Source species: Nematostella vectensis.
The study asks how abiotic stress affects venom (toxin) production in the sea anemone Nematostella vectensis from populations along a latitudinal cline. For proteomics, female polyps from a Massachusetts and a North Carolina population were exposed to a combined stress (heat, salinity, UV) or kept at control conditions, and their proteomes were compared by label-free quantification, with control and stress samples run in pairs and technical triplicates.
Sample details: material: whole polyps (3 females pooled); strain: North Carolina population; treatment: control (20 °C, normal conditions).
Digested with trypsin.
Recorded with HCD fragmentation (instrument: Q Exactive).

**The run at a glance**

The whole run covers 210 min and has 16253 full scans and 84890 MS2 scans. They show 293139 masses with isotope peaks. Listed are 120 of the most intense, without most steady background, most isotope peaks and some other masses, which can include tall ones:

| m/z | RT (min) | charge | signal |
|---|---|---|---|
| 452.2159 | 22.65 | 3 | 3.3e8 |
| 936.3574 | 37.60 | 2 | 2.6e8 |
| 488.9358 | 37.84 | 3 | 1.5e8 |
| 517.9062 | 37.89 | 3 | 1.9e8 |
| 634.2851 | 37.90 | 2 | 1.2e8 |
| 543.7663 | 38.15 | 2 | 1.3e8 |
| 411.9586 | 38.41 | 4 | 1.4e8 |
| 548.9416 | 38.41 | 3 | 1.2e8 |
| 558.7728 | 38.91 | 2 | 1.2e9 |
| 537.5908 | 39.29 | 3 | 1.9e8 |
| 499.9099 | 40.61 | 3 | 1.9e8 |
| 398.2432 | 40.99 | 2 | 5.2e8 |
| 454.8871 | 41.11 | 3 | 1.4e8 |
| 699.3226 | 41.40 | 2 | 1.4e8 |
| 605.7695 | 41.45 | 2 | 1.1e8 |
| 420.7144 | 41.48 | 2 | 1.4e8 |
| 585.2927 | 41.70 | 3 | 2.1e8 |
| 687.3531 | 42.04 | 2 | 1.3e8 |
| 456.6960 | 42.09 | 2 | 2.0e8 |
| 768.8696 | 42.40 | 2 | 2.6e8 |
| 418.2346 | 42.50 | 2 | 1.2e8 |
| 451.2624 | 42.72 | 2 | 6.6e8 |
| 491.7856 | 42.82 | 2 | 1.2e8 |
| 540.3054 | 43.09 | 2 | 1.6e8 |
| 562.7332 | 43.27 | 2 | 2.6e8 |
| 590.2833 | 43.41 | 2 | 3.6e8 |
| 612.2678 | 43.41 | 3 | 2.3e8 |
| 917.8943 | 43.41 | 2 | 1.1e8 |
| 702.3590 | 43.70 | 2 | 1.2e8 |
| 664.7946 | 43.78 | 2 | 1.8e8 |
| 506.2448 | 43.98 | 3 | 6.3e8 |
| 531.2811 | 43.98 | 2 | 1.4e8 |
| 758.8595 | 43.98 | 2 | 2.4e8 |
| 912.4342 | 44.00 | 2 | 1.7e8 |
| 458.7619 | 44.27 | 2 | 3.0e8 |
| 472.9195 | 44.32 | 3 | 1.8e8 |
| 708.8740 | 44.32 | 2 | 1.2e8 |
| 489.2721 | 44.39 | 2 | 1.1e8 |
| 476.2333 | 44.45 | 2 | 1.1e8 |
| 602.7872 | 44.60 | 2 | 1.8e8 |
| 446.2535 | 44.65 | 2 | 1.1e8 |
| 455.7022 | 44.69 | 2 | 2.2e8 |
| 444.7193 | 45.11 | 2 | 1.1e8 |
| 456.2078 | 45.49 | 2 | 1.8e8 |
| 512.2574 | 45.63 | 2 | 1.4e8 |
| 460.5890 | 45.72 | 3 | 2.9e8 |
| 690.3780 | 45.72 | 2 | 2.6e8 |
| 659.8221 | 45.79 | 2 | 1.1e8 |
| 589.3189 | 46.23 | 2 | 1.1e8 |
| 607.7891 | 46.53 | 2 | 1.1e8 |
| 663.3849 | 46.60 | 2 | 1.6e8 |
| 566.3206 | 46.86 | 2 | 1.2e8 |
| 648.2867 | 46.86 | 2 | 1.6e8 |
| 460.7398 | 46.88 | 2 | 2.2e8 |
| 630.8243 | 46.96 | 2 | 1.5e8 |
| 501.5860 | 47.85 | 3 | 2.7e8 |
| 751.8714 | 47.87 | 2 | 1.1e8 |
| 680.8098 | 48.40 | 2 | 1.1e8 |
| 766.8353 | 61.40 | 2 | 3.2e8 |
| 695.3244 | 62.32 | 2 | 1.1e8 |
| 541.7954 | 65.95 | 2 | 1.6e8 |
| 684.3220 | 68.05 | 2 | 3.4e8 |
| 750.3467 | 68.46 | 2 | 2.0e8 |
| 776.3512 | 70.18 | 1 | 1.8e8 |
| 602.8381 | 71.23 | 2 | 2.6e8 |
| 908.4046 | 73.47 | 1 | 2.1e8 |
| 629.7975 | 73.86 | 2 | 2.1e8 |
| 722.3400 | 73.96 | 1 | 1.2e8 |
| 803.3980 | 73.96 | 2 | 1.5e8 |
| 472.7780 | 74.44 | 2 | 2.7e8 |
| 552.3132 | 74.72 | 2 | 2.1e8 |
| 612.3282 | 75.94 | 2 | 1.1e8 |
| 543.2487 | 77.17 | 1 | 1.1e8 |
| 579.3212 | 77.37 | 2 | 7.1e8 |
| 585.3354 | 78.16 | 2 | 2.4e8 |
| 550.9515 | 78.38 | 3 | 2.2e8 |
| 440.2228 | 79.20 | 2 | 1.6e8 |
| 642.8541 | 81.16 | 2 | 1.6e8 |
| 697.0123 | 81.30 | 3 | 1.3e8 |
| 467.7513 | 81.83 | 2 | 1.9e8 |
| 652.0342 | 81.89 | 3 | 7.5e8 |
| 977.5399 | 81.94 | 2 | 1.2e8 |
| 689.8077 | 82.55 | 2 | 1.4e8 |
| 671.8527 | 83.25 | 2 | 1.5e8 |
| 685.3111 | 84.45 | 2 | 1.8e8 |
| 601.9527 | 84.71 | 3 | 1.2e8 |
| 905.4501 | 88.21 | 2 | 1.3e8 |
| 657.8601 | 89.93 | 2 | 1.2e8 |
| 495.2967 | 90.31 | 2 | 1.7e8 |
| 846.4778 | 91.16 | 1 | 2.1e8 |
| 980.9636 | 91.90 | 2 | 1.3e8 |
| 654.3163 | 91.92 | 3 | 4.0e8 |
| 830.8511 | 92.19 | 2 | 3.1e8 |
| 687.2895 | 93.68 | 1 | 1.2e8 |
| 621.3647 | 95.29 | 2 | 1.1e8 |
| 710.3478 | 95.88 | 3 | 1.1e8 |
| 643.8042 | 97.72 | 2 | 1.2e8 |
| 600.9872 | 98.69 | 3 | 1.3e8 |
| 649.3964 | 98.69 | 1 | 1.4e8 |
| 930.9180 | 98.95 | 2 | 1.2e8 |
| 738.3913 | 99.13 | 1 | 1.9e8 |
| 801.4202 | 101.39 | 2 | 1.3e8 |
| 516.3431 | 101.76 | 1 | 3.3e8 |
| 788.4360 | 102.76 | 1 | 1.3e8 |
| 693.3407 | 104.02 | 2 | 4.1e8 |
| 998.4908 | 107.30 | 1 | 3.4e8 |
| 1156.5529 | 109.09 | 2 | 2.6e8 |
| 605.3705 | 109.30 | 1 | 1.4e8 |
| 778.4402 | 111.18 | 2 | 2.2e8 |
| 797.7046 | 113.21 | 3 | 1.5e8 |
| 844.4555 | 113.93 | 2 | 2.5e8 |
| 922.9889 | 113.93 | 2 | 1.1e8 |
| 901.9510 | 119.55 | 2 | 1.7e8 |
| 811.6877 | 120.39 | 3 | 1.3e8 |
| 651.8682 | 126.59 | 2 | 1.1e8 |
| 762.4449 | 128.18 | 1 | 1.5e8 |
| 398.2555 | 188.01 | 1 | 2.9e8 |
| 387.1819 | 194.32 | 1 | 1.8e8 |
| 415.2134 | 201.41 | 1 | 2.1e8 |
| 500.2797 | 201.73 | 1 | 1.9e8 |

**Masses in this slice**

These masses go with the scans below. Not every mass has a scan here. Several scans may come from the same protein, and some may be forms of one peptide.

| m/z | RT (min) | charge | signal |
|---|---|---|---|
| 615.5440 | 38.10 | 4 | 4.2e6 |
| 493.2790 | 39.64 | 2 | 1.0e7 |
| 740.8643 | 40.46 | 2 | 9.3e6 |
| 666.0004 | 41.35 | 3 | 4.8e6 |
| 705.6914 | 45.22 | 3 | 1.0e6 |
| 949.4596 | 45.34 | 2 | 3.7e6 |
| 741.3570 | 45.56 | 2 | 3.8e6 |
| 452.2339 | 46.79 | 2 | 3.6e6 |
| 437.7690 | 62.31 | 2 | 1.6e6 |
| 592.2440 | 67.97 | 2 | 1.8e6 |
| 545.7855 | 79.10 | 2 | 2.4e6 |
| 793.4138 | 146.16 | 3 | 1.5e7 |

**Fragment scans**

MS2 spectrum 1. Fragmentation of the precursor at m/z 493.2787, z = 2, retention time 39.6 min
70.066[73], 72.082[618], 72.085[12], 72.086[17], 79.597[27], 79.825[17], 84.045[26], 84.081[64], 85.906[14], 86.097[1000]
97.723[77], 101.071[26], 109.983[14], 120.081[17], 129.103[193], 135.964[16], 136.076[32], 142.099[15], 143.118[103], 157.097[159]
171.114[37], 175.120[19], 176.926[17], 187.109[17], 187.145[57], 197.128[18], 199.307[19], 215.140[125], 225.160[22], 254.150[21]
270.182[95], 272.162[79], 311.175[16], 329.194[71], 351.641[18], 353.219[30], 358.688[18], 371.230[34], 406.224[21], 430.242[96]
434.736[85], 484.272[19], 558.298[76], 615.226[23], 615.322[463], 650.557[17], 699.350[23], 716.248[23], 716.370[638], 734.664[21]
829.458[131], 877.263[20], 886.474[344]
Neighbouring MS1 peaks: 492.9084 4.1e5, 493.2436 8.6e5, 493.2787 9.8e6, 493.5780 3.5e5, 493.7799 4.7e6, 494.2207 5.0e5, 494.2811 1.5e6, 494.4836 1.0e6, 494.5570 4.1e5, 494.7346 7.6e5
Fragment annotation: 175.120 (y1); 329.194 (y3); 430.242 (y4); 558.298 (y5); 615.322 (y6); 716.370 (y7); 358.688 (y7(2+)); 829.458 (y8); 886.474 (y9); 157.097 (b2); 270.182 (b3); 371.230 (b4); 699.350 (y7-17); 406.224 (y8-18(2+)); 434.736 (y9-18(2+)); 353.219 (b4-18); 129.103 (a2); 484.272 (precursor-18(2+)); 143.118 (int(GL-28)); 171.114 (int(GL)); 187.145 (int(LT-28)); 197.128 (int(LT-18)); 215.140 (int(LT)); 254.150 (int(GLT-18)); 272.162 (int(GLT)); 70.066 (imm P); 72.082 (imm V); 84.045 (imm Q-17); 86.097 (imm L/I); 101.071 (imm Q)
Candidate sequences:
* VGLTGQTGPR, 0.99
Protein: Uncharacterized protein (NEMVEDRAFT_v1g204742, A7S046)

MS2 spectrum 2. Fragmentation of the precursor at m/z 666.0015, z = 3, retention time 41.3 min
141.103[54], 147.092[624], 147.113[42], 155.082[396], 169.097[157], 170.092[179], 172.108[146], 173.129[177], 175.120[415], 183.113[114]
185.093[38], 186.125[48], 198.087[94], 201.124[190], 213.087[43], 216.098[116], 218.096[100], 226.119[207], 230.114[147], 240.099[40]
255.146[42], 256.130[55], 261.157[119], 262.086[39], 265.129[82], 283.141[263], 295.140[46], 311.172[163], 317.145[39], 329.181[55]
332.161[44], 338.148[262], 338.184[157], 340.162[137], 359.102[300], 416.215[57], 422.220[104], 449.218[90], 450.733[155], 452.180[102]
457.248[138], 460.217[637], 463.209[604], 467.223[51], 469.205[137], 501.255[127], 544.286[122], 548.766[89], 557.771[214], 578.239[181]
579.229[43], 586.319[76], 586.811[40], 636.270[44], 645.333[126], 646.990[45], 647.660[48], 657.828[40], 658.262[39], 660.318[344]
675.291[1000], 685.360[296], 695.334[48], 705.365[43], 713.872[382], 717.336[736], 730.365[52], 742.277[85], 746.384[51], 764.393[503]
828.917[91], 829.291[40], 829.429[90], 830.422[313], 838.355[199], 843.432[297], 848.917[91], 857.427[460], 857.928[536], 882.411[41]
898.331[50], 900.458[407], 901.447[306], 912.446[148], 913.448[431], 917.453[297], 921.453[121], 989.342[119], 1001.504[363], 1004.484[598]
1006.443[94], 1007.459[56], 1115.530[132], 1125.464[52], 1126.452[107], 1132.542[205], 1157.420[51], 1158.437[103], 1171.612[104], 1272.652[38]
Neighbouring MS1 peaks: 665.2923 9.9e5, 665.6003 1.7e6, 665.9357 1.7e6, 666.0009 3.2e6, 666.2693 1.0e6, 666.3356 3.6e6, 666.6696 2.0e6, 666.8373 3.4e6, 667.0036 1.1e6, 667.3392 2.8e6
Fragment annotation: 175.120 (y1); 460.217 (y4); 645.333 (y6); 746.384 (y7); 843.432 (y8); 422.220 (y8(2+)); 900.458 (y9); 450.733 (y9(2+)); 1001.504 (y10); 501.255 (y10(2+)); 1171.612 (y12); 1272.652 (y13); 685.360 (y14(2+)); 713.872 (y15(2+)); 764.393 (y16(2+)); 828.917 (y17(2+)); 857.427 (y18(2+)); 921.453 (y19(2+)); 646.990 (y20(3+)); 155.082 (b2); 283.141 (b3); 340.162 (b4); 469.205 (b5); 848.917 (y18-17(2+)); 912.446 (y19-18(2+)); 265.129 (b3-18); 452.180 (b5-17); 255.146 (a3); 660.318 (precursor-17(3+)); 256.130 (int(TGP)); 329.181 (int(GLTG)); 857.928 (y18(2+) M+1)
Candidate sequences:
* GPQGETGPTGLTGPTGKP[Oxidation]GDR, 0.70
Protein: Uncharacterized protein (NEMVEDRAFT_v1g204742, A7S046), if the peptide is right

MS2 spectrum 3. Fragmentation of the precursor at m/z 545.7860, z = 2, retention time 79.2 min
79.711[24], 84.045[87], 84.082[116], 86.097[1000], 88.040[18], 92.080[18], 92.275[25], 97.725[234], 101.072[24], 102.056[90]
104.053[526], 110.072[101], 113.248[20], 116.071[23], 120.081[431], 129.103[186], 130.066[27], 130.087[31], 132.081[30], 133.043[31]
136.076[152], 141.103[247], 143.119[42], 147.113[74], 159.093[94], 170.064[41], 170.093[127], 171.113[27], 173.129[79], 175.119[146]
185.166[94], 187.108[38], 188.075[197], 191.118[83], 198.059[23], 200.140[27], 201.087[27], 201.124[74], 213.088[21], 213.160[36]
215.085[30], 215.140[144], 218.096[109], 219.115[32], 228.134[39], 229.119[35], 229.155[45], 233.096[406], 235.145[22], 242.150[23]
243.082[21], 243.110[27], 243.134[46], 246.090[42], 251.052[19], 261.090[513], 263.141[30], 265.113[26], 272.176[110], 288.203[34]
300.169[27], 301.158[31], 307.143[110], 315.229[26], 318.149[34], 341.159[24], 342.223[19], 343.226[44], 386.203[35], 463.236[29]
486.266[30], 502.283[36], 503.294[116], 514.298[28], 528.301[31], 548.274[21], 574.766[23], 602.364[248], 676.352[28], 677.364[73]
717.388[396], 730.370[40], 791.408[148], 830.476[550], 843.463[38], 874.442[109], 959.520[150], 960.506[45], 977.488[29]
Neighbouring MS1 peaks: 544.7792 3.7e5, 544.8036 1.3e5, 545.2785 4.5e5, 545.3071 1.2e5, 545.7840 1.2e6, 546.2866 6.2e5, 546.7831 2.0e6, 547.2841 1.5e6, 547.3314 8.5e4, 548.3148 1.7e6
Fragment annotation: 175.119 (y1); 288.203 (y2); 503.294 (y4); 602.364 (y5); 717.388 (y6); 830.476 (y7); 959.520 (y8); 261.090 (b2); 486.266 (y4-17); 243.082 (b2-18); 233.096 (a2); 201.124 (int(ID-28)); 215.140 (int(TI)); 229.119 (int(ID)); 243.134 (int(EI)); 84.045 (imm E-18); 86.097 (imm L/I); 88.040 (imm D); 102.056 (imm E); 104.053 (imm M)
Candidate sequences:
* MEIDVNTIR, 0.99
Protein: Uncharacterized protein (NEMVEDRAFT_v1g204742, A7S046)

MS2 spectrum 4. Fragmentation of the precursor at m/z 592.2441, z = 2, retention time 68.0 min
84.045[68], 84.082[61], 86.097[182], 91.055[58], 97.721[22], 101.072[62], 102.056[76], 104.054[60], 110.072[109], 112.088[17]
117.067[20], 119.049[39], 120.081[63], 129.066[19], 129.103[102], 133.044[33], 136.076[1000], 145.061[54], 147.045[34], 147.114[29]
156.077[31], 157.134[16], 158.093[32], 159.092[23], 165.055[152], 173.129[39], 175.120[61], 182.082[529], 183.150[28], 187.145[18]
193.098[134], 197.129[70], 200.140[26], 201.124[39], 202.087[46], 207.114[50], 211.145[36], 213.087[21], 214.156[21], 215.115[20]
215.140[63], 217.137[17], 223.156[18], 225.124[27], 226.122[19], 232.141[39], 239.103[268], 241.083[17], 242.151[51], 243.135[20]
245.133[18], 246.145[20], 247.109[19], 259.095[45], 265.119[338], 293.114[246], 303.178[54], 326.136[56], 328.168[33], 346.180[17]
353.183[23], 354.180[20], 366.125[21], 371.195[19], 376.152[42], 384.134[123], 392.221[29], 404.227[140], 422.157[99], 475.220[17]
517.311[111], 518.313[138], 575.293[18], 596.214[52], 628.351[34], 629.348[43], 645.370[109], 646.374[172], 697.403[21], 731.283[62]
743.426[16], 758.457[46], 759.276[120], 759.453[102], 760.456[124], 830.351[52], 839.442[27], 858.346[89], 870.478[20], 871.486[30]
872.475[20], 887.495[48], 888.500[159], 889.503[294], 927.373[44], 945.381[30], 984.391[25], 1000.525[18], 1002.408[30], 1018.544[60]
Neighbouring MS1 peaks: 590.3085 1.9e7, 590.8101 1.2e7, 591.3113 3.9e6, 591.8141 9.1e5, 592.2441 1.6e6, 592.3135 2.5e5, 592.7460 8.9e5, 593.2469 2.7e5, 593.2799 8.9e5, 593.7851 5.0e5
Fragment annotation: 182.082 (y1); 239.103 (y2); 326.136 (y3); 384.134 (b3); 596.214 (b5); 759.276 (b6); 858.346 (b7); 945.381 (b8); 1002.408 (b9); 366.125 (b3-18); 927.373 (b8-18); 984.391 (b9-18); 731.283 (a6); 830.351 (a7); 376.152 (int(PDY)); 475.220 (int(PDYV)); 104.054 (imm M); 110.072 (imm H); 136.076 (imm Y)
Candidate sequences:
* MDHPDYVSGY, 0.99
Protein: Uncharacterized protein (NEMVEDRAFT_v1g204742, A7S046)

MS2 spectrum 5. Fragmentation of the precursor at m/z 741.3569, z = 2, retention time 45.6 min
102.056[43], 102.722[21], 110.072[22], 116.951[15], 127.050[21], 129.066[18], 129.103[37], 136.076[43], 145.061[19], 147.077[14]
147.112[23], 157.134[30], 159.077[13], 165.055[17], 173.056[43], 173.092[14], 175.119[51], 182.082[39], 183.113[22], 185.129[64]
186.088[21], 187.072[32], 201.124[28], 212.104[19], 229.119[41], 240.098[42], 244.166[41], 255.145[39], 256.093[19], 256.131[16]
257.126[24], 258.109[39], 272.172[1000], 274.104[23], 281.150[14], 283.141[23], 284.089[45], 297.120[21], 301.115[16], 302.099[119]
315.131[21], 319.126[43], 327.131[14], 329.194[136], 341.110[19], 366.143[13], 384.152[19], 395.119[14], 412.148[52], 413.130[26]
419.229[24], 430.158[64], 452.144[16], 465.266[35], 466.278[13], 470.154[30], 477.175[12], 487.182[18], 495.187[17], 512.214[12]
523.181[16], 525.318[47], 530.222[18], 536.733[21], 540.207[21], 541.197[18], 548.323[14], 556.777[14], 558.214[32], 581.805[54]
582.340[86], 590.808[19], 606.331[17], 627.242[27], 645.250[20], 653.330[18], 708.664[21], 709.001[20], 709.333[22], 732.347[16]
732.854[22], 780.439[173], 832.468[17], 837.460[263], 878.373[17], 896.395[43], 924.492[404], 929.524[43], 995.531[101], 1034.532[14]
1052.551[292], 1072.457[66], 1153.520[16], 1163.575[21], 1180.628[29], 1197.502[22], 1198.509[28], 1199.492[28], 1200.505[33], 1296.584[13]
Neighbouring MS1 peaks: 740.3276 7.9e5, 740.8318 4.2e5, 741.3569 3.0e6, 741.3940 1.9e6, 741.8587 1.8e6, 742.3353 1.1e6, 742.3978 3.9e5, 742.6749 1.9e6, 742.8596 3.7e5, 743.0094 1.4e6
Fragment annotation: 175.119 (y1); 272.172 (y2); 329.194 (y3); 525.318 (y5); 582.340 (y6); 780.439 (y8); 837.460 (y9); 924.492 (y10); 995.531 (y11); 1052.551 (y12); 590.808 (y13(2+)); 173.056 (b2); 302.099 (b3); 430.158 (b4); 487.182 (b5); 558.214 (b6); 645.250 (b7); 1153.520 (b13); 255.145 (y2-17); 1034.532 (y12-18); 1163.575 (y13-17); 581.805 (y13-18(2+)); 284.089 (b3-18); 412.148 (b4-18); 413.130 (b4-17); 470.154 (b5-17); 540.207 (b6-18); 627.242 (b7-18); 145.061 (a2); 274.104 (a3); 530.222 (a6); 732.347 (precursor-18(2+)); 129.066 (int(GA)); 159.077 (int(AS)); 186.088 (int(QG)); 187.072 (int(GE)); 240.098 (int(EQ-18)); 256.131 (int(GPT)); 257.126 (int(QGA)); 258.109 (int(EQ)); 297.120 (int(GEQ-18)); 315.131 (int(GEQ)); 102.056 (imm E); 732.854 (precursor-18(2+) M+1)
Candidate sequences:
* N[Deamidated]GEQGASGPTGPVGPR, 0.95
Protein: Uncharacterized protein (NEMVEDRAFT_v1g204742, A7S046)

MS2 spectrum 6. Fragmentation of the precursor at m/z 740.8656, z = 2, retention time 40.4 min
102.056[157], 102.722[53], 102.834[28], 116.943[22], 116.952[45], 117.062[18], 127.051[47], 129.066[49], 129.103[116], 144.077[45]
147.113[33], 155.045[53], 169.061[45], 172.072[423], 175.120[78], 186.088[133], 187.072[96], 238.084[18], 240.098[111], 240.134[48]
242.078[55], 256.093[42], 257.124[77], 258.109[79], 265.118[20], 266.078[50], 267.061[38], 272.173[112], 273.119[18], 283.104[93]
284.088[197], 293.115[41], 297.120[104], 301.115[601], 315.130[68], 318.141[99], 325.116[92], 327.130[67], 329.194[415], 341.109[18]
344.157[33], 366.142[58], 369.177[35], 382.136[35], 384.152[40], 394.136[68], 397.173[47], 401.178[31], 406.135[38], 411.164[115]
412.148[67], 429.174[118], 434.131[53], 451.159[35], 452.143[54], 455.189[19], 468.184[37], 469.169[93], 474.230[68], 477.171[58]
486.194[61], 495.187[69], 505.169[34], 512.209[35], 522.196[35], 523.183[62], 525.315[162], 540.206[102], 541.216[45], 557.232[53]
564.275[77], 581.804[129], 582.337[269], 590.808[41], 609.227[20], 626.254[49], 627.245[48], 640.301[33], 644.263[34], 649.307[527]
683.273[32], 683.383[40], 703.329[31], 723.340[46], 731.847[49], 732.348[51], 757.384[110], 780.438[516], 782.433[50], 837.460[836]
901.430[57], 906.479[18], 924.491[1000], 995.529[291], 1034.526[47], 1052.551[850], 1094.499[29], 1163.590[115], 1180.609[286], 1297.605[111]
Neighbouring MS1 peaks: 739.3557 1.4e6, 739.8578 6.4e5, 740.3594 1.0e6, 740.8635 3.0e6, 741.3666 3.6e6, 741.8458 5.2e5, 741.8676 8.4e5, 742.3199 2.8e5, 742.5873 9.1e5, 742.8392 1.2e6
Relative to scan 5, the neutral mass is about 0.98 Da lighter. Recurring here: scan 5's y5, y6, y8, y9, y10, y11, y12 and y13(2+). Moved by the same mass: that scan's b2 to 172.072, b3 to 301.115, b4 to 429.174, b5 to 486.194, b6 to 557.232.
Fragment annotation: 175.120 (y1); 272.173 (y2); 329.194 (y3); 525.315 (y5); 582.337 (y6); 683.383 (y7); 780.438 (y8); 837.460 (y9); 924.491 (y10); 995.529 (y11); 1052.551 (y12); 1180.609 (y13); 590.808 (y13(2+)); 172.072 (b2); 301.115 (b3); 429.174 (b4); 486.194 (b5); 557.232 (b6); 644.263 (b7); 906.479 (y10-18); 1163.590 (y13-17); 581.804 (y13-18(2+)); 155.045 (b2-17); 283.104 (b3-18); 284.088 (b3-17); 411.164 (b4-18); 412.148 (b4-17); 468.184 (b5-18); 469.169 (b5-17); 540.206 (b6-17); 626.254 (b7-18); 683.273 (b8-18); 144.077 (a2); 273.119 (a3); 401.178 (a4); 732.348 (precursor-17(2+)); 129.066 (int(GA)); 169.061 (int(GE-18)); 186.088 (int(QG)); 187.072 (int(GE)); 240.098 (int(EQ-18)); 257.124 (int(QGA)); 258.109 (int(EQ)); 297.120 (int(GEQ-18)); 315.130 (int(GEQ)); 344.157 (int(QGAS)); 102.056 (imm E)
Candidate sequences:
* NGEQGASGPTGPVGPR, 0.99
Protein: Uncharacterized protein (NEMVEDRAFT_v1g204742, A7S046)

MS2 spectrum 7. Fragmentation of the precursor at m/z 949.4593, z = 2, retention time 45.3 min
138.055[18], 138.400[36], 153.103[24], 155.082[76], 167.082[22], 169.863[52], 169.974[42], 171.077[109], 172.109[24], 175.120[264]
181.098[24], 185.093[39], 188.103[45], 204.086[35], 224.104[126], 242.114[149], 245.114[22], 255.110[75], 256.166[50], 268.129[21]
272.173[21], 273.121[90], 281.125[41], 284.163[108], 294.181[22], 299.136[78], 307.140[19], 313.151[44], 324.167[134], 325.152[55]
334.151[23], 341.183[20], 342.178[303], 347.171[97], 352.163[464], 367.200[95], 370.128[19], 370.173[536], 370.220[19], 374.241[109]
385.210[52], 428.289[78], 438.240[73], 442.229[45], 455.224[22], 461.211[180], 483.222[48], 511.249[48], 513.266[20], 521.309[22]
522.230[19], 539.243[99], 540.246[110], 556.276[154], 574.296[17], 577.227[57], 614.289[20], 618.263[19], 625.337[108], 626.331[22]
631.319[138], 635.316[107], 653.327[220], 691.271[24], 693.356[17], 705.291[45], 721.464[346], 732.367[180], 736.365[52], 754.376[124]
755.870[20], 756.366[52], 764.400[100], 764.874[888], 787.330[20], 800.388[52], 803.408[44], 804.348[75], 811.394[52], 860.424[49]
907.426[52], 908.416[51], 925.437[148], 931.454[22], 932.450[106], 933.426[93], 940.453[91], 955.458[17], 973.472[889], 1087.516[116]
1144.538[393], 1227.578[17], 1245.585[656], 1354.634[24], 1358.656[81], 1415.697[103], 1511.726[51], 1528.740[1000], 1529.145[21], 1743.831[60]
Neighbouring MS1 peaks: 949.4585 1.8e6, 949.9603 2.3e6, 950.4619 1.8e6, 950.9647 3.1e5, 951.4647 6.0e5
Fragment annotation: 175.120 (y1); 347.171 (y3); 461.211 (y4); 574.296 (y5); 631.319 (y6); 732.367 (y7); 803.408 (y8); 860.424 (y9); 973.472 (y10); 1087.516 (y11); 1144.538 (y12); 1245.585 (y13); 1415.697 (y15); 1528.740 (y16); 764.874 (y16(2+)); 800.388 (y17(2+)); 1743.831 (y19); 155.082 (b2); 242.114 (b3); 299.136 (b4); 370.173 (b5); 483.222 (b6); 540.246 (b7); 653.327 (b8); 754.376 (b9); 811.394 (b10); 925.437 (b11); 273.121 (y2-17); 614.289 (y6-17); 955.458 (y10-18); 1227.578 (y13-18); 1511.726 (y16-17); 755.870 (y16-18(2+)); 756.366 (y16-17(2+)); 224.104 (b3-18); 281.125 (b4-18); 352.163 (b5-18); 522.230 (b7-18); 635.316 (b8-18); 736.365 (b9-18); 907.426 (b11-18); 908.416 (b11-17); 342.178 (a5); 455.224 (a6); 625.337 (a8); 940.453 (precursor-18(2+)); 167.082 (int(PS-18)); 171.077 (int(P[Oxidation]G)); 185.093 (int(PS)); 284.163 (int(P[Oxidation]GI)); 313.151 (int(PSGA)); 385.210 (int(P[Oxidation]GIT)); 442.229 (int(P[Oxidation]GITG)); 513.266 (int(P[Oxidation]GATGI)); 556.276 (int(P[Oxidation]GITGN))
Candidate sequences:
* GPSGAP[Oxidation]GITGNP[Oxidation]GATGINGDR, 0.90
Protein: Uncharacterized protein (NEMVEDRAFT_v1g204742, A7S046)

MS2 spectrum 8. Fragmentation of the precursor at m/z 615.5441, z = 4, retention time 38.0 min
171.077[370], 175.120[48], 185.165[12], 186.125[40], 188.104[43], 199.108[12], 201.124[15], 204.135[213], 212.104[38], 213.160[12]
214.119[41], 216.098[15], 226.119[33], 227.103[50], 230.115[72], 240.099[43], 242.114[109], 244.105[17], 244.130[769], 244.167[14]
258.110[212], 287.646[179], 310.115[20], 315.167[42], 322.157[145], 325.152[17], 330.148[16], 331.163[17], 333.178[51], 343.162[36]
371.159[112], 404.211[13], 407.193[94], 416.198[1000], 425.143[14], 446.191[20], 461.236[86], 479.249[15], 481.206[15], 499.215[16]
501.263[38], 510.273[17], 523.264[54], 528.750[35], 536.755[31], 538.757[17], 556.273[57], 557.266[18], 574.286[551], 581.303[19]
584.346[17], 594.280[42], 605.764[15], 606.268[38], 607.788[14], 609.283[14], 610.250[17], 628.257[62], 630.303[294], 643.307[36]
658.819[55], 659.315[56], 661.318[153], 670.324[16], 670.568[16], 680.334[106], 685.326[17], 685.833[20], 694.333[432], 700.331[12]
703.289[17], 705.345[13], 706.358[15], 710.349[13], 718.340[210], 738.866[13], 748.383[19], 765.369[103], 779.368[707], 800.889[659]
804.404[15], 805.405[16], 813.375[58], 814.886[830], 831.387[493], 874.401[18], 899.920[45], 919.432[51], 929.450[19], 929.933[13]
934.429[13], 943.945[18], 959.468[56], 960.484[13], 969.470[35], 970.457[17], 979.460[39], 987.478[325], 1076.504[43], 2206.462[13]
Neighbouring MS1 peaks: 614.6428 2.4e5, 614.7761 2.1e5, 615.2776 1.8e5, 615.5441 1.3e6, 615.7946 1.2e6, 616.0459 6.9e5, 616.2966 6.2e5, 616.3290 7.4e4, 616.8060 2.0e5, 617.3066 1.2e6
Fragment annotation: 204.135 (y2); 333.178 (y3); 404.211 (y4); 461.236 (y5); 574.286 (y6); 287.646 (y6(2+)); 661.318 (y7); 331.163 (y7(2+)); 718.340 (y8); 831.387 (y9); 416.198 (y9(2+)); 536.755 (y12(2+)); 501.263 (b5); 630.303 (b12(2+)); 658.819 (b13(2+)); 694.333 (b14(2+)); 779.368 (b16(2+)); 814.886 (b17(2+)); 899.920 (b19(2+)); 186.125 (y2-18); 315.167 (y3-18); 556.273 (y6-18); 643.307 (y7-18); 322.157 (y7-18(2+)); 700.331 (y8-18); 813.375 (y9-18); 407.193 (y9-18(2+)); 685.326 (b14-18(2+)); 934.429 (b20-18(2+)); 171.077 (int(P[Oxidation]G)); 240.099 (int(P[Oxidation]GS-18)); 242.114 (int(GAP[Oxidation])); 258.110 (int(P[Oxidation]GS)); 371.159 (int(P[Oxidation]GSP[Oxidation])); 499.215 (int(P[Oxidation]GAP[Oxidation]GS)); 659.315 (b13(2+) M+1); 685.833 (b14-18(2+) M+1)
Candidate sequences:
* GMVGRP[Oxidation]GRP[Oxidation]GFDGAP[Oxidation]GAP[Oxidation]GSP[Oxidation]GAEGK, 0.75
Protein: Uncharacterized protein (NEMVEDRAFT_v1g204742, A7S046), if the peptide is right

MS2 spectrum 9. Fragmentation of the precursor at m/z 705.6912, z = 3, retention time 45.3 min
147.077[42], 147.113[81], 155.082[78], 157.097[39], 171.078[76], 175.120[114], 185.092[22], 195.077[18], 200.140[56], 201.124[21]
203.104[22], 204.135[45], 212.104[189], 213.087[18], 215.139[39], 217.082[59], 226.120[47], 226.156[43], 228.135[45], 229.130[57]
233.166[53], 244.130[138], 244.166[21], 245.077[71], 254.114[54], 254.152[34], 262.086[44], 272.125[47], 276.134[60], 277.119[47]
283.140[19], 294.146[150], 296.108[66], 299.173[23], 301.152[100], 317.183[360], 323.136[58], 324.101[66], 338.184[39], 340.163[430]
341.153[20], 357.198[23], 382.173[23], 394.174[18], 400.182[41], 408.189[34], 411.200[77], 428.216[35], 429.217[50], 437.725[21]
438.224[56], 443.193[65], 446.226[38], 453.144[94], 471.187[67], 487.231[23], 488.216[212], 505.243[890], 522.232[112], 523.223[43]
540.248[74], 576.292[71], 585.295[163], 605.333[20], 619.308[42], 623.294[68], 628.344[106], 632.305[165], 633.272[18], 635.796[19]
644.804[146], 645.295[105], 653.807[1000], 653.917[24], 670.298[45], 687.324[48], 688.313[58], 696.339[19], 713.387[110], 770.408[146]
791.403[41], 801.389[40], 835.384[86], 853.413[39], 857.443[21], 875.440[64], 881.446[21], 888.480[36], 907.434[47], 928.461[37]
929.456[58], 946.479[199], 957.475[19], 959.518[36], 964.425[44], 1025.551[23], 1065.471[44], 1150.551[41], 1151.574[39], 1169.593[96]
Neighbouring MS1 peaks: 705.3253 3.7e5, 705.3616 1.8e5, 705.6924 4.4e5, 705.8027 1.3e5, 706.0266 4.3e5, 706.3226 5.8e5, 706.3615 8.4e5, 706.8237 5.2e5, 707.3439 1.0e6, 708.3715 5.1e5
Fragment annotation: 147.113 (y1); 204.135 (y2); 317.183 (y3); 713.387 (y7); 357.198 (y7(2+)); 770.408 (y8); 1169.593 (y12); 585.295 (y12(2+)); 155.082 (b2); 254.152 (b3); 875.440 (b10); 946.479 (b11); 299.173 (y3-18); 881.446 (y9-17); 1151.574 (y12-18); 576.292 (y12-18(2+)); 801.389 (b9-17); 928.461 (b11-18); 929.456 (b11-17); 226.156 (a3); 254.114 (int(P[Oxidation]GT-18)); 272.125 (int(P[Oxidation]GT)); 283.140 (int(GPQ)); 340.163 (int(GPQG)); 400.182 (int(P[Oxidation]GTQ)); 411.200 (int(QGPQ))
Candidate sequences:
* GPVGPQGPQGAP[Oxidation]GTQGP[Oxidation]P[Oxidation]GLP[Oxidation]GK, 0.35
Protein: Uncharacterized protein (NEMVEDRAFT_v1g204742, A7S046), if the peptide is right

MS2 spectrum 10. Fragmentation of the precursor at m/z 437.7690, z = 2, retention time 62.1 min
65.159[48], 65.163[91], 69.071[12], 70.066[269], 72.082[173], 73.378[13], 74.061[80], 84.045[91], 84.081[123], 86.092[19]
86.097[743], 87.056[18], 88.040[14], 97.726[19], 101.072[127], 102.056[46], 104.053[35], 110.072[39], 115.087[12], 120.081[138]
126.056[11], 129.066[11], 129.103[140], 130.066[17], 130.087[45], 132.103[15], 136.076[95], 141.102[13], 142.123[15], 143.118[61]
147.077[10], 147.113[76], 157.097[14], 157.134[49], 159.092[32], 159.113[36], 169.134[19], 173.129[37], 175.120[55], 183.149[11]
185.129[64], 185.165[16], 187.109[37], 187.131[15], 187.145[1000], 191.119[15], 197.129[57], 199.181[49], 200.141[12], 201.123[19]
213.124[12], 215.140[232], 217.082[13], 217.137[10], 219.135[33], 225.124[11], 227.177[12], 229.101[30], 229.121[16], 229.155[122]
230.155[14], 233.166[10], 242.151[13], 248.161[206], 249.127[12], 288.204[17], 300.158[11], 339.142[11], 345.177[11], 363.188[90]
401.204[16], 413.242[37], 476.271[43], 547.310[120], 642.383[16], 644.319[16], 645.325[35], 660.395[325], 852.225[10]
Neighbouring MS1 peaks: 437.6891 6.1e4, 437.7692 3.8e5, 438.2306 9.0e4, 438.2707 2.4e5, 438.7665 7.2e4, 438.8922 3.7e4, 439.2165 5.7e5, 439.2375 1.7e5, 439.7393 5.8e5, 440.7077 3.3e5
Fragment annotation: 147.113 (y1); 248.161 (y2); 363.188 (y3); 476.271 (y4); 547.310 (y5); 660.395 (y6); 215.140 (b2); 129.103 (y1-18); 130.087 (y1-17); 345.177 (y3-18); 642.383 (y6-18); 197.129 (b2-18); 74.061 (a1); 187.145 (a2); 157.134 (int(LA-28)); 185.129 (int(LA)); 199.181 (int(IL-28)); 201.123 (int(ID-28)); 217.082 (int(DT)); 227.177 (int(IL)); 229.121 (int(ID)); 300.158 (int(AID)); 401.204 (int(AIDT)); 413.242 (int(LAID)); 84.081 (imm K-17); 86.097 (imm L/I); 88.040 (imm D)
Candidate sequences:
* TILAIDTK, 0.99
Protein: Uncharacterized protein (NEMVEDRAFT_v1g204742, A7S046)

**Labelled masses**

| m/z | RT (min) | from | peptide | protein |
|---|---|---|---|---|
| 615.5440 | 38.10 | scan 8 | GMVGRP[Oxidation]GRP[Oxidation]GFDGAP[Oxidation]GAP[Oxidation]GSP[Oxidation]GAEGK (uncertain) | Uncharacterized protein (A7S046), if the peptide is right |
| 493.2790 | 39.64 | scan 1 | VGLTGQTGPR | Uncharacterized protein (A7S046) |
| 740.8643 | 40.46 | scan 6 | NGEQGASGPTGPVGPR | Uncharacterized protein (A7S046) |
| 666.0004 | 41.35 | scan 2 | GPQGETGPTGLTGPTGKP[Oxidation]GDR (uncertain) | Uncharacterized protein (A7S046), if the peptide is right |
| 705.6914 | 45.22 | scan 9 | GPVGPQGPQGAP[Oxidation]GTQGP[Oxidation]P[Oxidation]GLP[Oxidation]GK (only a guess) | Uncharacterized protein (A7S046), if the peptide is right |
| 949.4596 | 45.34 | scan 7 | GPSGAP[Oxidation]GITGNP[Oxidation]GATGINGDR | Uncharacterized protein (A7S046) |
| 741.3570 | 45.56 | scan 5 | N[Deamidated]GEQGASGPTGPVGPR | Uncharacterized protein (A7S046) |
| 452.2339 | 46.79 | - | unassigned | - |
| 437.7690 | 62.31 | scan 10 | TILAIDTK | Uncharacterized protein (A7S046) |
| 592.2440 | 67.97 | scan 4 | MDHPDYVSGY | Uncharacterized protein (A7S046) |
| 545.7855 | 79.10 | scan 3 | MEIDVNTIR | Uncharacterized protein (A7S046) |
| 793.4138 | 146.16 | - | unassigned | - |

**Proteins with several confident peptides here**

- Scans 1, 3, 4, 5, 6, 7 and 10: 6 peptides of Uncharacterized protein (NEMVEDRAFT_v1g204742, A7S046). These scans cover residues 269-278, 369-389, 789-804, 1189-1197, 1215-1224 and 1361-1368 of its 1400 residues. Scans 2, 8 and 9 may belong here too.